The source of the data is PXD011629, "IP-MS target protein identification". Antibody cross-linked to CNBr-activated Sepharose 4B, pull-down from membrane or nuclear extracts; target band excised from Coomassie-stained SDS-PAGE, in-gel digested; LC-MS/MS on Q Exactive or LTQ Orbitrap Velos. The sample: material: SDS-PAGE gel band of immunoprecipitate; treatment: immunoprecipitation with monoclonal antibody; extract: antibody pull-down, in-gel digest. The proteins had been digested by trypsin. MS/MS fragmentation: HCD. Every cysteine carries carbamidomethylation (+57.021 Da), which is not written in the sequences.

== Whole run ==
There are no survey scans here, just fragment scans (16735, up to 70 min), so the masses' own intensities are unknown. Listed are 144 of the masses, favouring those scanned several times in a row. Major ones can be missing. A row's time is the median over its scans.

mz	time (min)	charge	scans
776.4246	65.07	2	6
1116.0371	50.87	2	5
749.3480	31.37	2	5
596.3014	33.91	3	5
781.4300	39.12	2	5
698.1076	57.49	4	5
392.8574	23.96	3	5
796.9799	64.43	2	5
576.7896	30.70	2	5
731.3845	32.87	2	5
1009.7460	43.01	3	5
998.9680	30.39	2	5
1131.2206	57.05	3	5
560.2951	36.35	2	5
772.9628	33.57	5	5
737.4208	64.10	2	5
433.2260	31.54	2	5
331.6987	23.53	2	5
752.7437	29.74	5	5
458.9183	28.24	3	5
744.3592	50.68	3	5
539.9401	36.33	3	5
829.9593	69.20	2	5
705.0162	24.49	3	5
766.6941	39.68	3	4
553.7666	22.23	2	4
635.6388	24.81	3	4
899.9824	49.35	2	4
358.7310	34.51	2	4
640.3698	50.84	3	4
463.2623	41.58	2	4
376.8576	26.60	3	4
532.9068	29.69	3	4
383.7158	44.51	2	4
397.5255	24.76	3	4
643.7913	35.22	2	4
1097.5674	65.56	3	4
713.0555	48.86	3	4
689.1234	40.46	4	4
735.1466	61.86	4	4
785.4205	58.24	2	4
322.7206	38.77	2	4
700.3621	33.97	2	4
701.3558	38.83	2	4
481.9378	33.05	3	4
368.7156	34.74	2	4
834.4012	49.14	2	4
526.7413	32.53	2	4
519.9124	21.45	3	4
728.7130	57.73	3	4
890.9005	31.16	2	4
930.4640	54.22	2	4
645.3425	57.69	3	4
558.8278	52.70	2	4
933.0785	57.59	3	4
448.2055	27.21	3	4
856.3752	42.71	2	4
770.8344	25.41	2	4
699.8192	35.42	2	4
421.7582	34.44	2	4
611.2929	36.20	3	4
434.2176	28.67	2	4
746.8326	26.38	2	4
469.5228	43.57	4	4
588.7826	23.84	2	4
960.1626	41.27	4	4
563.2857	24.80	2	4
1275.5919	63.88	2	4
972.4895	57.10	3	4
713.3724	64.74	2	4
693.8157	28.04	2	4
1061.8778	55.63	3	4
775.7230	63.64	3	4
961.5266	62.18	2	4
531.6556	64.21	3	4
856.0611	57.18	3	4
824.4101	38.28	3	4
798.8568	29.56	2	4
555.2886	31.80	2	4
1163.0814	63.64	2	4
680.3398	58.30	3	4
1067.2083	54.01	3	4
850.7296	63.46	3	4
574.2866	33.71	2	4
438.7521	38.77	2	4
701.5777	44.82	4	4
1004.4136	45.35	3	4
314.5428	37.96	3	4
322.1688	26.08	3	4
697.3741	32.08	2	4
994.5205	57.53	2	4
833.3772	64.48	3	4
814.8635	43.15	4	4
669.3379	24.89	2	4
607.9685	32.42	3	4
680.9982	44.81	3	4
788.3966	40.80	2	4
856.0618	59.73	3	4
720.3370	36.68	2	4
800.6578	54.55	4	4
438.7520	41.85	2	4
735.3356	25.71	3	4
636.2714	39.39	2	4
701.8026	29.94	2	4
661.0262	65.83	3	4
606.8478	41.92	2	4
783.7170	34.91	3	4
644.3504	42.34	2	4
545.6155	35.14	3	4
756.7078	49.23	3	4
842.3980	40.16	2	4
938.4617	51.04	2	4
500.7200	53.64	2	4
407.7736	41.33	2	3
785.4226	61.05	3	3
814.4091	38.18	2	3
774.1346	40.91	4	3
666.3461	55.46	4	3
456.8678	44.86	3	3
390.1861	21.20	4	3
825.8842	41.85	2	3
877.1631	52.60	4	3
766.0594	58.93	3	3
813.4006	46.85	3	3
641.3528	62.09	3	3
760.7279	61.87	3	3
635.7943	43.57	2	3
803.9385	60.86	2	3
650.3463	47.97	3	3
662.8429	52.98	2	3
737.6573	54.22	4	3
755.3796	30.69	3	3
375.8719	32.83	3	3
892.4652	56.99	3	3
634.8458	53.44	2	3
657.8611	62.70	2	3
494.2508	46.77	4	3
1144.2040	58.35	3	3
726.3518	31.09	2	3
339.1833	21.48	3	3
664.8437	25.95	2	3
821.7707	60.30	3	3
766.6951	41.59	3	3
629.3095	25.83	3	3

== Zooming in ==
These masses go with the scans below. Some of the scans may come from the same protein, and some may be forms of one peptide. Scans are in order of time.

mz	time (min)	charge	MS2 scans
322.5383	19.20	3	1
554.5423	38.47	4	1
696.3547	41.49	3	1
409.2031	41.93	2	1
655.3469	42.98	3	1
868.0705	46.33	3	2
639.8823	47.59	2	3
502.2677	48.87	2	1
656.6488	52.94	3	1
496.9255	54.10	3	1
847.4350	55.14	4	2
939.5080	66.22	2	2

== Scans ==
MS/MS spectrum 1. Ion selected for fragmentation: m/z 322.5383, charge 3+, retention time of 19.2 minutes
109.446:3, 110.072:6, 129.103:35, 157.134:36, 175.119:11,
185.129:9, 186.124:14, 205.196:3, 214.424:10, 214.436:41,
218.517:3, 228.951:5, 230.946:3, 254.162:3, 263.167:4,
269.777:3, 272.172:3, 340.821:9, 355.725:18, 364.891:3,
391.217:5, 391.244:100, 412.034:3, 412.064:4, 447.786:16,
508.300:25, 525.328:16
Fragment ions: 157.134: a2 | 175.119: y1 | 185.129: b2 | 186.124: int GK | 254.162: y2-H2O | 263.167: y4^2 | 272.172: y2 | 355.725: y6^2 | 391.244: y7^2 | 447.786: y8^2 | 508.300: y4-NH3 | 525.328: y4
Candidates, best first:
1. ALAGKPRPR [99%]

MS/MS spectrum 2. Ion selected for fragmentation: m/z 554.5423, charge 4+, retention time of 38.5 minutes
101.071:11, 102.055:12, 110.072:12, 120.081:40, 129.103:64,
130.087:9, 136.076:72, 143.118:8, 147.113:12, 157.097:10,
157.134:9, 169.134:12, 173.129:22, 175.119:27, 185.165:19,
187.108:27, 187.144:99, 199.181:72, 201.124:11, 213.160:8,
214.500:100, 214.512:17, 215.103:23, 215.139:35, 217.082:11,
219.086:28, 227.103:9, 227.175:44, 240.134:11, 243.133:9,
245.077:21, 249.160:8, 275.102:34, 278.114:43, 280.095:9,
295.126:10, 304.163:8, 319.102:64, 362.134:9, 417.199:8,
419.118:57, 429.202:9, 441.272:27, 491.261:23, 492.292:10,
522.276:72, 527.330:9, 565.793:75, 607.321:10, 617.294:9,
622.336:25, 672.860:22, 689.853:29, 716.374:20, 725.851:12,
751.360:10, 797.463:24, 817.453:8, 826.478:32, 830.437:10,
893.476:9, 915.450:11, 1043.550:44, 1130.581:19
Fragment ions: 101.071: immonium Q | 102.055: immonium E | 129.103: y1-H2O | 130.087: y1-NH3 | 147.113: y1 | 199.181: a2 | 227.175: b2 | 441.272: b4 | 522.276: y8^2 | 565.793: y9^2 | 622.336: y10^2 | 672.860: y11^2 | 716.374: y12^2 | 817.453: y6 | 1043.550: y8 | 1130.581: y9
Candidates, best first:
1. LLVDVDESTLSPEEQKERK [99%]

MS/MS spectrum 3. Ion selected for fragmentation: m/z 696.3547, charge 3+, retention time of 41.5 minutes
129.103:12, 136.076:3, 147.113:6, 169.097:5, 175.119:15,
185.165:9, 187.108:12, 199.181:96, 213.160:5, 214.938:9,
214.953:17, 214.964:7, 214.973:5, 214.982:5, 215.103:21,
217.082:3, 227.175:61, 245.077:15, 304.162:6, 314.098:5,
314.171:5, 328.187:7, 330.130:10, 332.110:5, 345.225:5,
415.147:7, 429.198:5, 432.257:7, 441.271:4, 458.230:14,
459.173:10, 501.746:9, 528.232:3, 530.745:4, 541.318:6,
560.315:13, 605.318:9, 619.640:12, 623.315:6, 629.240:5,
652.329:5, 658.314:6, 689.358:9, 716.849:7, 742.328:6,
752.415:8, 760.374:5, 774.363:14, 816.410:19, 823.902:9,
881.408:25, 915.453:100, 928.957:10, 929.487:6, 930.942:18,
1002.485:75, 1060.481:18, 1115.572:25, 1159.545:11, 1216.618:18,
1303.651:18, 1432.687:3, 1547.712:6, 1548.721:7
Against scan 2, the neutral mass is about 128.10 Da lighter. Shared peaks include scan 2's b2 and b4. Moved by the same mass, divided by the ion's charge: scan 2's y6 to 689.358 (y5 here), y8 to 915.453 (y7 here), y8^2 to 458.230 (y7^2 here), y9 to 1002.485 (y8 here), y9^2 to 501.746 (y8^2 here).
Fragment ions: 175.119: y1 | 185.165: int LV-CO | 187.108: int VD-CO | 199.181: a2 | 213.160: int LV | 215.103: int VD | 217.082: int ES | 227.175: b2 | 245.077: int DE | 304.162: y2 | 314.098: int DES-H2O | 314.171: int VDV | 328.187: int LVD | 330.130: int DVD | 332.110: int DES | 429.198: int VDVD | 432.257: y3 | 441.271: b4 | 458.230: y7^2 | 459.173: int DVDE | 501.746: y8^2 | 560.315: y4 | 652.329: y11^2 | 689.358: y5 | 716.849: y12^2 | 774.363: y13^2 | 823.902: y14^2 | 881.408: y15^2 | 915.453: y7 | 930.942: y16^2 | 1002.485: y8 | 1115.572: y9 | 1216.618: y10 | 1303.651: y11 | 1432.687: y12 | 1547.712: y13 | 1548.721: y13+i
Candidates, best first:
1. LLVDVDESTLSPEEQKER [99%]

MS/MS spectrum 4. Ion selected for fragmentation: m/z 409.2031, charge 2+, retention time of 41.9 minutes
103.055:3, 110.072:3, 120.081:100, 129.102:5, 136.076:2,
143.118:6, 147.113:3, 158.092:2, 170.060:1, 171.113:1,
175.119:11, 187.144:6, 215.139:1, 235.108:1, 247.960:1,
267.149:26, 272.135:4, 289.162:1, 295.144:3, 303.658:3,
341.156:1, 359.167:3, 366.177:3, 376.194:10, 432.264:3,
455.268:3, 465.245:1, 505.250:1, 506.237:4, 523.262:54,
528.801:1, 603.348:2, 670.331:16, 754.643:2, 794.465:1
Fragment ions: 120.081: immonium F | 158.092: y1-NH3 | 175.119: y1 | 267.149: a2 | 295.144: b2 | 505.250: y5-H2O | 506.237: y5-NH3 | 523.262: y5 | 670.331: y6
Candidates, best first:
1. FFGFGSR [75%]
2. FFFGGSR [10%]

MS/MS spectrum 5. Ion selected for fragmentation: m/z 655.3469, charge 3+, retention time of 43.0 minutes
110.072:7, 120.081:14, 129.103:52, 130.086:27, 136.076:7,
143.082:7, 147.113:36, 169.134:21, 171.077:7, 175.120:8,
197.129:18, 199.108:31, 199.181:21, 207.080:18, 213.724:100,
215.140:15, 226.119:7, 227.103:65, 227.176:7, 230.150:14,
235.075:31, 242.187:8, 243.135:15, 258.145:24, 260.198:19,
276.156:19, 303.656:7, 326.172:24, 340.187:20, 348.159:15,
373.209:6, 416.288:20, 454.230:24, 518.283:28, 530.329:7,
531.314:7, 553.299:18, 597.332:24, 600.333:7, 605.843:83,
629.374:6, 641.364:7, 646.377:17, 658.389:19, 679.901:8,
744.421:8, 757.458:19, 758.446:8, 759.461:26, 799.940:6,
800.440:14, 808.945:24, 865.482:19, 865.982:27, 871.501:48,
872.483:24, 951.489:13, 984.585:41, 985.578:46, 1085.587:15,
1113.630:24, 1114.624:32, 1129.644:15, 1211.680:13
Fragment ions: 129.103: y1-H2O | 130.086: y1-NH3 | 147.113: y1 | 171.077: b2-CH4SO | 207.080: a2 | 235.075: b2 | 258.145: y2-H2O | 276.156: y2 | 348.159: b3 | 518.283: y4 | 629.374: y10^2 | 646.377: y5 | 679.901: y11^2 | 744.421: y12^2 | 759.461: y6 | 799.940: y13-H2O^2 | 808.945: y13^2 | 865.482: y14^2 | 865.982: y14^2+i | 1129.644: y9
Candidates, best first:
1. M[+15.9949]SLEETKEQILKLEEK [99%]

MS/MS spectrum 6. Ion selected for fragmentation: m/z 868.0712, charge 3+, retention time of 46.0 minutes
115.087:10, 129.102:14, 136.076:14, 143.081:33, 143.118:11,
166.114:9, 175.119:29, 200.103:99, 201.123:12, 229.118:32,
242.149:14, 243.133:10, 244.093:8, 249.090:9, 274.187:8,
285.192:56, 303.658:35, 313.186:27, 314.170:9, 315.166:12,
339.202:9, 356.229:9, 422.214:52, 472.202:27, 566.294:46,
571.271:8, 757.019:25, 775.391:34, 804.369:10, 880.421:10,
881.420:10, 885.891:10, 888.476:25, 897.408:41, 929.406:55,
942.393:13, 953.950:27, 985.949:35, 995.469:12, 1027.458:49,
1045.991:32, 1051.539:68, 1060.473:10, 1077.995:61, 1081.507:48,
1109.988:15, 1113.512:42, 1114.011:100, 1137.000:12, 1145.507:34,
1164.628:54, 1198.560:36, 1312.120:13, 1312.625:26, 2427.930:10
Fragment ions: 115.087: a2 | 136.076: immonium Y | 143.081: b2 | 175.119: y1 | 200.103: b3 | 242.149: int AGL | 274.187: y2 | 285.192: a4 | 313.186: b4 | 566.294: y4 | 885.891: y14^2 | 897.408: y15-CH4SO^2 | 929.406: y15^2 | 942.393: y7 | 953.950: y16-CH4SO^2 | 985.949: y16^2 | 1077.995: y18-CH4SO^2 | 1109.988: y18^2 | 1113.512: y19-CH4SO^2 | 1114.011: y19-CH4SO^2+i | 1137.000: y19-NH3^2 | 1145.507: y19^2
Candidates, best first:
1. AAGLATM[+15.9949]ISTMRPDIDNM[+15.9949]DEYVR [95%]
Probably mixed in: VEAGDVIYIEANSGAVK/2 at m/z 867.95, with 229.118: b2 | 472.202: b5 | 571.271: b6 | 775.391: y8 | 888.476: y9 | 1051.539: y10 | 1164.628: y11

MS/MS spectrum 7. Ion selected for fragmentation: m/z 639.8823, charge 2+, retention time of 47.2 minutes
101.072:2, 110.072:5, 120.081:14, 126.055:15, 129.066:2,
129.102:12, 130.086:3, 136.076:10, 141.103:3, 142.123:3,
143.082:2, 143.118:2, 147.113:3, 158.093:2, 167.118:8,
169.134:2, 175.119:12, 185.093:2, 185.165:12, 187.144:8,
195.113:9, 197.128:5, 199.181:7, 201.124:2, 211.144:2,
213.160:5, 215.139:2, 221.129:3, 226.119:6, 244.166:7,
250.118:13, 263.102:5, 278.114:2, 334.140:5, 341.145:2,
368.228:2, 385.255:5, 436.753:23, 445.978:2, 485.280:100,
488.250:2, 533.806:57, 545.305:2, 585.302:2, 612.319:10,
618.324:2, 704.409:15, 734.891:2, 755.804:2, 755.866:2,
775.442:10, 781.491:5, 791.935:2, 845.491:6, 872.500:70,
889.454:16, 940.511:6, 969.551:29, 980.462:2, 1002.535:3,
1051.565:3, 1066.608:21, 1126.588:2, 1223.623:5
Fragment ions: 101.072: int AG-CO | 129.066: int AG | 136.076: immonium Y | 158.093: y1-NH3 | 167.118: int PP-CO | 169.134: int VP-CO | 175.119: y1 | 185.165: a2 | 195.113: int PP | 197.128: int VP | 211.144: int LP | 213.160: b2 | 226.119: int PAG | 368.228: y3-NH3 | 385.255: y3 | 436.753: y8^2 | 485.280: y9^2 | 488.250: int PAGYV | 533.806: y10^2 | 585.302: int PPAGYV | 704.409: y6 | 775.442: y7 | 872.500: y8 | 969.551: y9 | 1066.608: y10
Candidates, best first:
1. VLPPPAGYVPIR [99%]

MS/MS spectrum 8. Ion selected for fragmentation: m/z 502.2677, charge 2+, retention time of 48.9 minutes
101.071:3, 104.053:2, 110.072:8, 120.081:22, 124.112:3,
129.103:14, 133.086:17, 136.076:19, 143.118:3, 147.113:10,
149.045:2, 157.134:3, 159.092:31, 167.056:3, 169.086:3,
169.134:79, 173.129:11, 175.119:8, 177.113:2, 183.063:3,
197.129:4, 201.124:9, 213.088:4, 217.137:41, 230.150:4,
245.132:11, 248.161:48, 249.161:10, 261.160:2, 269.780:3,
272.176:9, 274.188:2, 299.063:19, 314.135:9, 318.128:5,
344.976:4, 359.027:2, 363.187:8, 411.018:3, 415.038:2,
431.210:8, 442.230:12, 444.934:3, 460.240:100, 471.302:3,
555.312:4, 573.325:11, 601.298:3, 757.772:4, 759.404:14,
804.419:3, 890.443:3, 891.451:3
Fragment ions: 104.053: immonium M | 129.103: y1-H2O | 147.113: y1 | 159.092: immonium W | 213.088: int PD | 217.137: a2 | 230.150: y2-H2O | 245.132: b2 | 248.161: y2 | 314.135: int PDT | 318.128: int MW | 363.187: y3 | 431.210: b3 | 442.230: y4-H2O | 460.240: y4 | 555.312: y5-H2O | 573.325: y5 | 759.404: y6 | 890.443: y7 | 891.451: y7+i
Candidates, best first:
1. LMWIPDTK [50%]
2. IMWIPDTK [50%]

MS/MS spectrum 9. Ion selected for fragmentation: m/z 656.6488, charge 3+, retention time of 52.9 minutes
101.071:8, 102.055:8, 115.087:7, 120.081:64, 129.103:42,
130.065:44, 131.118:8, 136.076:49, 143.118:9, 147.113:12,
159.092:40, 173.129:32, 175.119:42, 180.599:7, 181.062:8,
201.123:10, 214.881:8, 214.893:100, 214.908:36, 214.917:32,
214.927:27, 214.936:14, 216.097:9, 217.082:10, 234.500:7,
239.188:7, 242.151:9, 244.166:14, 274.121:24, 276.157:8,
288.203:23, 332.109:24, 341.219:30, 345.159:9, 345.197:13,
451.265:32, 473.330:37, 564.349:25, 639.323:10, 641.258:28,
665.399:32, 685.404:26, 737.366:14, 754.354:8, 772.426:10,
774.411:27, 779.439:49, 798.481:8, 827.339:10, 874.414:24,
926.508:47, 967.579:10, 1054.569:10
Fragment ions: 101.071: immonium Q | 120.081: immonium F | 136.076: immonium Y | 159.092: immonium W | 175.119: y1 | 288.203: y2 | 345.159: b3-H2O | 451.265: y3 | 564.349: y4 | 641.258: b5 | 665.399: y5 | 779.439: y6 | 827.339: b6 | 926.508: y7 | 1054.569: y8
Candidates, best first:
1. KM[+15.9949]SYDWSQFNTLYLR [99%]

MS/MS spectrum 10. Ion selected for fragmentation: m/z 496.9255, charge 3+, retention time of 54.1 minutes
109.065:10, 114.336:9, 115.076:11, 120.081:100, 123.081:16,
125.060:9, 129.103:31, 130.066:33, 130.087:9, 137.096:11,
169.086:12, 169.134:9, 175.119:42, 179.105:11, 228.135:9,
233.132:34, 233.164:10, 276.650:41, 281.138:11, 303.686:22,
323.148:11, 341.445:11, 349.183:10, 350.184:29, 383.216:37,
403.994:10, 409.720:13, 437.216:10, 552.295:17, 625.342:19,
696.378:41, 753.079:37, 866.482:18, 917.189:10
Fragment ions: nothing assigned
Candidates, best first: unassigned

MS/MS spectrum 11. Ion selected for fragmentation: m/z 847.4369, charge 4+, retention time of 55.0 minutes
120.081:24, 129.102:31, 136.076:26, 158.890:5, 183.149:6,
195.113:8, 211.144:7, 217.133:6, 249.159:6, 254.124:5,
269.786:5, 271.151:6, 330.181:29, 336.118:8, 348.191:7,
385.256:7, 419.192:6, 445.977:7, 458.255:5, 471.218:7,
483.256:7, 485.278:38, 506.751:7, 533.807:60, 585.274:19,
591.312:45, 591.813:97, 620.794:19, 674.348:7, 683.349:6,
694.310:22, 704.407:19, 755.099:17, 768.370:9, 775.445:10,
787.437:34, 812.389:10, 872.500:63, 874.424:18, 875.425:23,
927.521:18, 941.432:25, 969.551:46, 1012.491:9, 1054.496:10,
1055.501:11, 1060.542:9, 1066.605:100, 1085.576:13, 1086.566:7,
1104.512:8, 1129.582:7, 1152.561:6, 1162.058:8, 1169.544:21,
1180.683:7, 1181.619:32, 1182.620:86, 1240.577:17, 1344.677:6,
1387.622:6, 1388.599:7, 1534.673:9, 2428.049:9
Against scan 7, the neutral mass is about 2107.97 Da heavier. Shared peaks include that scan's y3, y6, y7, y8, y9, y9^2, y10 and y10^2.
Fragment ions: 120.081: immonium F | 136.076: immonium Y | 183.149: int PL-CO | 195.113: int PP | 211.144: int PL | 254.124: b2-NH3 | 271.151: b2 | 385.256: y3 | 471.218: b8^2 | 485.278: y9^2 | 533.807: y10^2 | 585.274: b10^2 | 620.794: b11^2 | 674.348: int PEGYKV | 683.349: b6 | 694.310: b12^2 | 704.407: y6 | 775.445: y7 | 812.389: b7 | 872.500: y8 | 941.432: b8 | 969.551: y9 | 1066.605: y10 | 1104.512: b19^2 | 1169.544: b10 | 1240.577: b11 | 1387.622: b12 | 1534.673: b13
Candidates, best first:
1. NRPLSDEELDAM[+15.9949]FPEGYKVLPPPAGYVPIR [99%]

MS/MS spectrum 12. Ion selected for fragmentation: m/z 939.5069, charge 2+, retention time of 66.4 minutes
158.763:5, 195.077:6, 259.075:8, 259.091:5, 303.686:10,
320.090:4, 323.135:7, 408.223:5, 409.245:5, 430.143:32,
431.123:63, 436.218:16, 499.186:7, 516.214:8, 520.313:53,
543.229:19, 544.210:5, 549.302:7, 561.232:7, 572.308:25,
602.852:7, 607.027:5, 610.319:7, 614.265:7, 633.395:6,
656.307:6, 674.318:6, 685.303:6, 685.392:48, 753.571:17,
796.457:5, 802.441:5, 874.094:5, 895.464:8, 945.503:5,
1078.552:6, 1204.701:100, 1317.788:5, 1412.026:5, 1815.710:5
Fragment ions: 259.075: b2-NH3 | 320.090: int M[+15.9949]GD | 409.245: int LPPT | 430.143: b4-H2O | 431.123: b4-NH3 | 520.313: y4 | 543.229: b5-H2O | 544.210: b5-NH3 | 561.232: b5 | 572.308: int PPTIY | 602.852: y10^2 | 610.319: b6-CH4SO | 633.395: y5 | 656.307: b6-H2O | 674.318: b6 | 685.392: int PPTIYI | 796.457: y6 | 1204.701: y10 | 1317.788: y11
Candidates, best first:
1. QM[+15.9949]GDLLPPTIYIPYLK [90%]

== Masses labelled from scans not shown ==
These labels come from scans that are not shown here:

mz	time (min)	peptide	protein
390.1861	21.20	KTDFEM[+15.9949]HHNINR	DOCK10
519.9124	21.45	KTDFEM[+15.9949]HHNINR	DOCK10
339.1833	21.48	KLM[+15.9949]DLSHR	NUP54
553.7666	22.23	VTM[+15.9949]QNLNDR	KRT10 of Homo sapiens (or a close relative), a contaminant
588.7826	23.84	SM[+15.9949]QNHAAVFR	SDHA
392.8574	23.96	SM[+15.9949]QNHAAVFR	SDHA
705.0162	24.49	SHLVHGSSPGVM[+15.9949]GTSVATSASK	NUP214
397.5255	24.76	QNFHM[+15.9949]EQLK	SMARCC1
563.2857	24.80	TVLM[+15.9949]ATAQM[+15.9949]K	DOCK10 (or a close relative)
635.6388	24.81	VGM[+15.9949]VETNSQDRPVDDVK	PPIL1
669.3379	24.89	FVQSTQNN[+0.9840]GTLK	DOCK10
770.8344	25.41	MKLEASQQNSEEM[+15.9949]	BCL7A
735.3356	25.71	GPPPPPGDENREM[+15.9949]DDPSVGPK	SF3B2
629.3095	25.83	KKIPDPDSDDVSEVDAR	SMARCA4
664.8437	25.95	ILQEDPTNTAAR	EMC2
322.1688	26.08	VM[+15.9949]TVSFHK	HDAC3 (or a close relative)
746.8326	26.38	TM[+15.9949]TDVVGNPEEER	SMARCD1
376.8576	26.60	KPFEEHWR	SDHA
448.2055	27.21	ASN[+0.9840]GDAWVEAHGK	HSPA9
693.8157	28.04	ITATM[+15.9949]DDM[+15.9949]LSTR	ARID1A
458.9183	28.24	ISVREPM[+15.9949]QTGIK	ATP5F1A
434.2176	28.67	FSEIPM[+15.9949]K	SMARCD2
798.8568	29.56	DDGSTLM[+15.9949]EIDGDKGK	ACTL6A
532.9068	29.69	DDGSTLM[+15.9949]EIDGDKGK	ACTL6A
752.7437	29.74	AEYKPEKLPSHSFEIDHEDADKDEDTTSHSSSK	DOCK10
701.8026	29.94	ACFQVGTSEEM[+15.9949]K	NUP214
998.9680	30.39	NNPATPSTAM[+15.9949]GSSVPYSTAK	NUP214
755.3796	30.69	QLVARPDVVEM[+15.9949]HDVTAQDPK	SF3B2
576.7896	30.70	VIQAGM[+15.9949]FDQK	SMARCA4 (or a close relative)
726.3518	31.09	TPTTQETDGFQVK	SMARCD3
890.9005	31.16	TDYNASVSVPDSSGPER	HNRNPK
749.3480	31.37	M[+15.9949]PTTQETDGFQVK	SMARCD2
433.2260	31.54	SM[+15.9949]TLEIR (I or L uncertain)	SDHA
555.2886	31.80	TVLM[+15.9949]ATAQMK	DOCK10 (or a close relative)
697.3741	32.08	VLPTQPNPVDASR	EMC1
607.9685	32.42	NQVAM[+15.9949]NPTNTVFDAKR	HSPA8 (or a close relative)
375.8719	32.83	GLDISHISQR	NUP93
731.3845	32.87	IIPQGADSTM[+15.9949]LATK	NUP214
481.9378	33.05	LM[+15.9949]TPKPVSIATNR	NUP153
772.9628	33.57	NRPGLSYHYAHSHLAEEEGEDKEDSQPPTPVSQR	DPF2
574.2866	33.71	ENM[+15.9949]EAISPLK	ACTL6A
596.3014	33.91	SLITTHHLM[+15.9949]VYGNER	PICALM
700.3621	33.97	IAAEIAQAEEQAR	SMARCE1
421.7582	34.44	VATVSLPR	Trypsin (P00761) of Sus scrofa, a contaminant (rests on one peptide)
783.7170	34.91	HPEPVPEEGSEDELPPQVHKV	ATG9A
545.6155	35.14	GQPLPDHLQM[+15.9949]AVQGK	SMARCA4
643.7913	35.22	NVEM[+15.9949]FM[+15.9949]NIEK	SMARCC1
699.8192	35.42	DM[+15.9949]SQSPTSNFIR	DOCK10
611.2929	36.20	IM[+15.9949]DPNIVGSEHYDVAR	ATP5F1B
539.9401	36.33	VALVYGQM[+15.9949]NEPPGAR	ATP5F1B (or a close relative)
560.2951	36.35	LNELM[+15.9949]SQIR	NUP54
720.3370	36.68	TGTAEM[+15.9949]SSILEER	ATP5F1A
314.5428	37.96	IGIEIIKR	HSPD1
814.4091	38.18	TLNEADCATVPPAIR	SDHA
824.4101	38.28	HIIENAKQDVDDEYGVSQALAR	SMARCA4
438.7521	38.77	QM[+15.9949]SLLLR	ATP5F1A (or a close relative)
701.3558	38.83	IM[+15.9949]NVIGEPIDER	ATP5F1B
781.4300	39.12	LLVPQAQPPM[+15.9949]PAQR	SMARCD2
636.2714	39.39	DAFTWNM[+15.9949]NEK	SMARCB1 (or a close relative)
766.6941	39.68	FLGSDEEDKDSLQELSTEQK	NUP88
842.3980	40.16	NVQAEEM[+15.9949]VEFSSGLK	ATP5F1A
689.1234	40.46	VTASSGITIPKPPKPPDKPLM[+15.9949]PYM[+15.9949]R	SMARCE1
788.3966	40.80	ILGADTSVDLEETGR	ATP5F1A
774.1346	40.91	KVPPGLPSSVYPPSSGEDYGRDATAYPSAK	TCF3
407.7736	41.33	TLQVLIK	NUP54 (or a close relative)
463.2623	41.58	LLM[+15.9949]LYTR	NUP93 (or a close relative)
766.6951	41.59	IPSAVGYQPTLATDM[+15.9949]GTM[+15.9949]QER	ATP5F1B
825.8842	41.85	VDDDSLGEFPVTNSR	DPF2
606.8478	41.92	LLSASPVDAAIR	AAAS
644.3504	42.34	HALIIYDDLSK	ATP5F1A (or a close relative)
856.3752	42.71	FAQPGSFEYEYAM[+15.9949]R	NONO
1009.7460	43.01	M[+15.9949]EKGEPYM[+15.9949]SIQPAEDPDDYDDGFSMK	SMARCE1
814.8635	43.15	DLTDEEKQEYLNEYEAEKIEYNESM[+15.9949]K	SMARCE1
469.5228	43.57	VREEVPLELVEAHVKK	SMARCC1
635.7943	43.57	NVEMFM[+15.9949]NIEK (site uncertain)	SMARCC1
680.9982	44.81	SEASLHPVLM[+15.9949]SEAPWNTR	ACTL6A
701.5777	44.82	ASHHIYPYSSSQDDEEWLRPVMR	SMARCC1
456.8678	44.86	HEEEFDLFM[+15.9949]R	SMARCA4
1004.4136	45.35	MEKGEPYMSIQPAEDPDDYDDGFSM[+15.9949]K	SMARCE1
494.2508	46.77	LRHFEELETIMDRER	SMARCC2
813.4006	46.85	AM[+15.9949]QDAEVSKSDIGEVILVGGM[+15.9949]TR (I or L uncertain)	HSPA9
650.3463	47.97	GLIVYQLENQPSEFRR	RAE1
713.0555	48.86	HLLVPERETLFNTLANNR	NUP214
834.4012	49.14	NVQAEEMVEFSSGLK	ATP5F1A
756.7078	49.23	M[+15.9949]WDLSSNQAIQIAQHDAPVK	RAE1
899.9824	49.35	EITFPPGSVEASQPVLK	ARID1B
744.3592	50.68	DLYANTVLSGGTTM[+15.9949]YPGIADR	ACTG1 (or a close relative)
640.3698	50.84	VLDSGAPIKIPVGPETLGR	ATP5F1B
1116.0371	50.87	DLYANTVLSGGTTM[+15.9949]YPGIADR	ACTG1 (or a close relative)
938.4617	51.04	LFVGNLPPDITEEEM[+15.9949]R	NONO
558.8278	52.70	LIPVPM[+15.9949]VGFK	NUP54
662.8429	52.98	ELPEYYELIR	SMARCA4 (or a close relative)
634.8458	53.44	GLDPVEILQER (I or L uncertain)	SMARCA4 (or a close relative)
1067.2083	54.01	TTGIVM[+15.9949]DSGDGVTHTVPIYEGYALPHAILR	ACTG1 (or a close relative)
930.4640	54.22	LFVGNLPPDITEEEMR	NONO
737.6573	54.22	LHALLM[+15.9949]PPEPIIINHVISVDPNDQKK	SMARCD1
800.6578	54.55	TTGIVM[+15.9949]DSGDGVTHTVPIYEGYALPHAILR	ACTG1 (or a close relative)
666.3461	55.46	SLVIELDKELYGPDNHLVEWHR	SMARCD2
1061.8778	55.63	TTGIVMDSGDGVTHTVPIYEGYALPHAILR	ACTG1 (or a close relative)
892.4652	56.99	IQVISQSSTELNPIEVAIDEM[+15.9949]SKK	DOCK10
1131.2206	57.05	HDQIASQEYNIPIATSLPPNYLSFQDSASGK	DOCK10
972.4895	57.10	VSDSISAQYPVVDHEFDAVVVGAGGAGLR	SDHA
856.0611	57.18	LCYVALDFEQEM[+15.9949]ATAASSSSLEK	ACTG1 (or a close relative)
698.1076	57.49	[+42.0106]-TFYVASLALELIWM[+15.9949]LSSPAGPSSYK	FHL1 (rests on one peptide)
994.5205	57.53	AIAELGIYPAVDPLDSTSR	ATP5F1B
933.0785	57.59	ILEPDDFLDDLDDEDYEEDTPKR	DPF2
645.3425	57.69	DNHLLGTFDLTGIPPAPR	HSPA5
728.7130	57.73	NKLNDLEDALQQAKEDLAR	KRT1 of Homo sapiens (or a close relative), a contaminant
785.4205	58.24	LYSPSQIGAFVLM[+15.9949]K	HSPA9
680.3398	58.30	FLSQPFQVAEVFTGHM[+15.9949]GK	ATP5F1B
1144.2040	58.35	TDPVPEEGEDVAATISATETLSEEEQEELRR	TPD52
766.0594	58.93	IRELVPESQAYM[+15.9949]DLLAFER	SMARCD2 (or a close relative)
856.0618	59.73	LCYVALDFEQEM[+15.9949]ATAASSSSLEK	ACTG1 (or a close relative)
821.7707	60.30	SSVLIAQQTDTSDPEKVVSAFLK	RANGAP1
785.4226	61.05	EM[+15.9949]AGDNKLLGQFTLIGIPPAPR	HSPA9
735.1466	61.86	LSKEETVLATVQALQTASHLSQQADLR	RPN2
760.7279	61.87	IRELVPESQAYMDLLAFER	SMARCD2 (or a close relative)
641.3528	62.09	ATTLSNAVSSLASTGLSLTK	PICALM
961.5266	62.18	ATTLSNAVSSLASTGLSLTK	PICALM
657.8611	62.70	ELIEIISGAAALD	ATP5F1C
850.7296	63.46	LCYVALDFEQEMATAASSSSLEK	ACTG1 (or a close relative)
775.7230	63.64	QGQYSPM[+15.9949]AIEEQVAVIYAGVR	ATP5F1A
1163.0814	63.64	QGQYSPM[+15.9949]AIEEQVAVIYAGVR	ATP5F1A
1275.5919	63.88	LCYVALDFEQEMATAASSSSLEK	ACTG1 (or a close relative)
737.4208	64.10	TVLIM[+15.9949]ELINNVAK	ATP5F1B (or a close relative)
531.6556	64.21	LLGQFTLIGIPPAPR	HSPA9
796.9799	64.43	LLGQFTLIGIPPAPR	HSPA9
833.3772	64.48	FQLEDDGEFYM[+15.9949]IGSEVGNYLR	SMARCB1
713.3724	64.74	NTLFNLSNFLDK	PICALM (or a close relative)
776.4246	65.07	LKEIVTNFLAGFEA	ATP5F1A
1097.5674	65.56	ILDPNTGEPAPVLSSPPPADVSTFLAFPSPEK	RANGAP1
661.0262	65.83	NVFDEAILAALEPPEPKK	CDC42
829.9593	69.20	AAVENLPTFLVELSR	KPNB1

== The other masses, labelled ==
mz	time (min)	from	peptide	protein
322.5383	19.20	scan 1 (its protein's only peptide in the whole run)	ALAGKPRPR	TMEM161A (rests on one peptide)
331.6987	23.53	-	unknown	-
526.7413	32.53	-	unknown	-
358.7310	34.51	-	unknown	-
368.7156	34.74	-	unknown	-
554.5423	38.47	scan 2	LLVDVDESTLSPEEQKERK	SF3B1
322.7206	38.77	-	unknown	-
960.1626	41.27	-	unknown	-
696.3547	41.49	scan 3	LLVDVDESTLSPEEQKER	SF3B1
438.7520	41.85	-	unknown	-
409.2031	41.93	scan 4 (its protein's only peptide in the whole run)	FFGFGSR (uncertain)	1-phosphatidylinositol-3-phosphate 5-kinase (A0A1D6N5V0), if the peptide is right (rests on one peptide)
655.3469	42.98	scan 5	M[+15.9949]SLEETKEQILKLEEK	GPS2
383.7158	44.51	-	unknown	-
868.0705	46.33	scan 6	AAGLATM[+15.9949]ISTMRPDIDNM[+15.9949]DEYVR	SF3B1
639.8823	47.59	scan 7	VLPPPAGYVPIR	SF3B1
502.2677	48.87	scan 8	LMWIPDTK (I or L uncertain)	DCAF7
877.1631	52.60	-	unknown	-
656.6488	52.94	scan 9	KM[+15.9949]SYDWSQFNTLYLR	NDUFAF1
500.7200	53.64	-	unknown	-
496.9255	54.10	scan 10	unknown	-
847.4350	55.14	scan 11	NRPLSDEELDAM[+15.9949]FPEGYKVLPPPAGYVPIR	SF3B1
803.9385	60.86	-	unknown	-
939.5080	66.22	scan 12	QM[+15.9949]GDLLPPTIYIPYLK	NUP205

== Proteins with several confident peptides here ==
- Scans 2, 3, 6, 7 and 11: 5 peptides of Splicing factor 3B subunit 1 (SF3B1, O75533, Homo sapiens). These scans cover residues 396-425, 478-496 and 603-625 of its 1304 residues.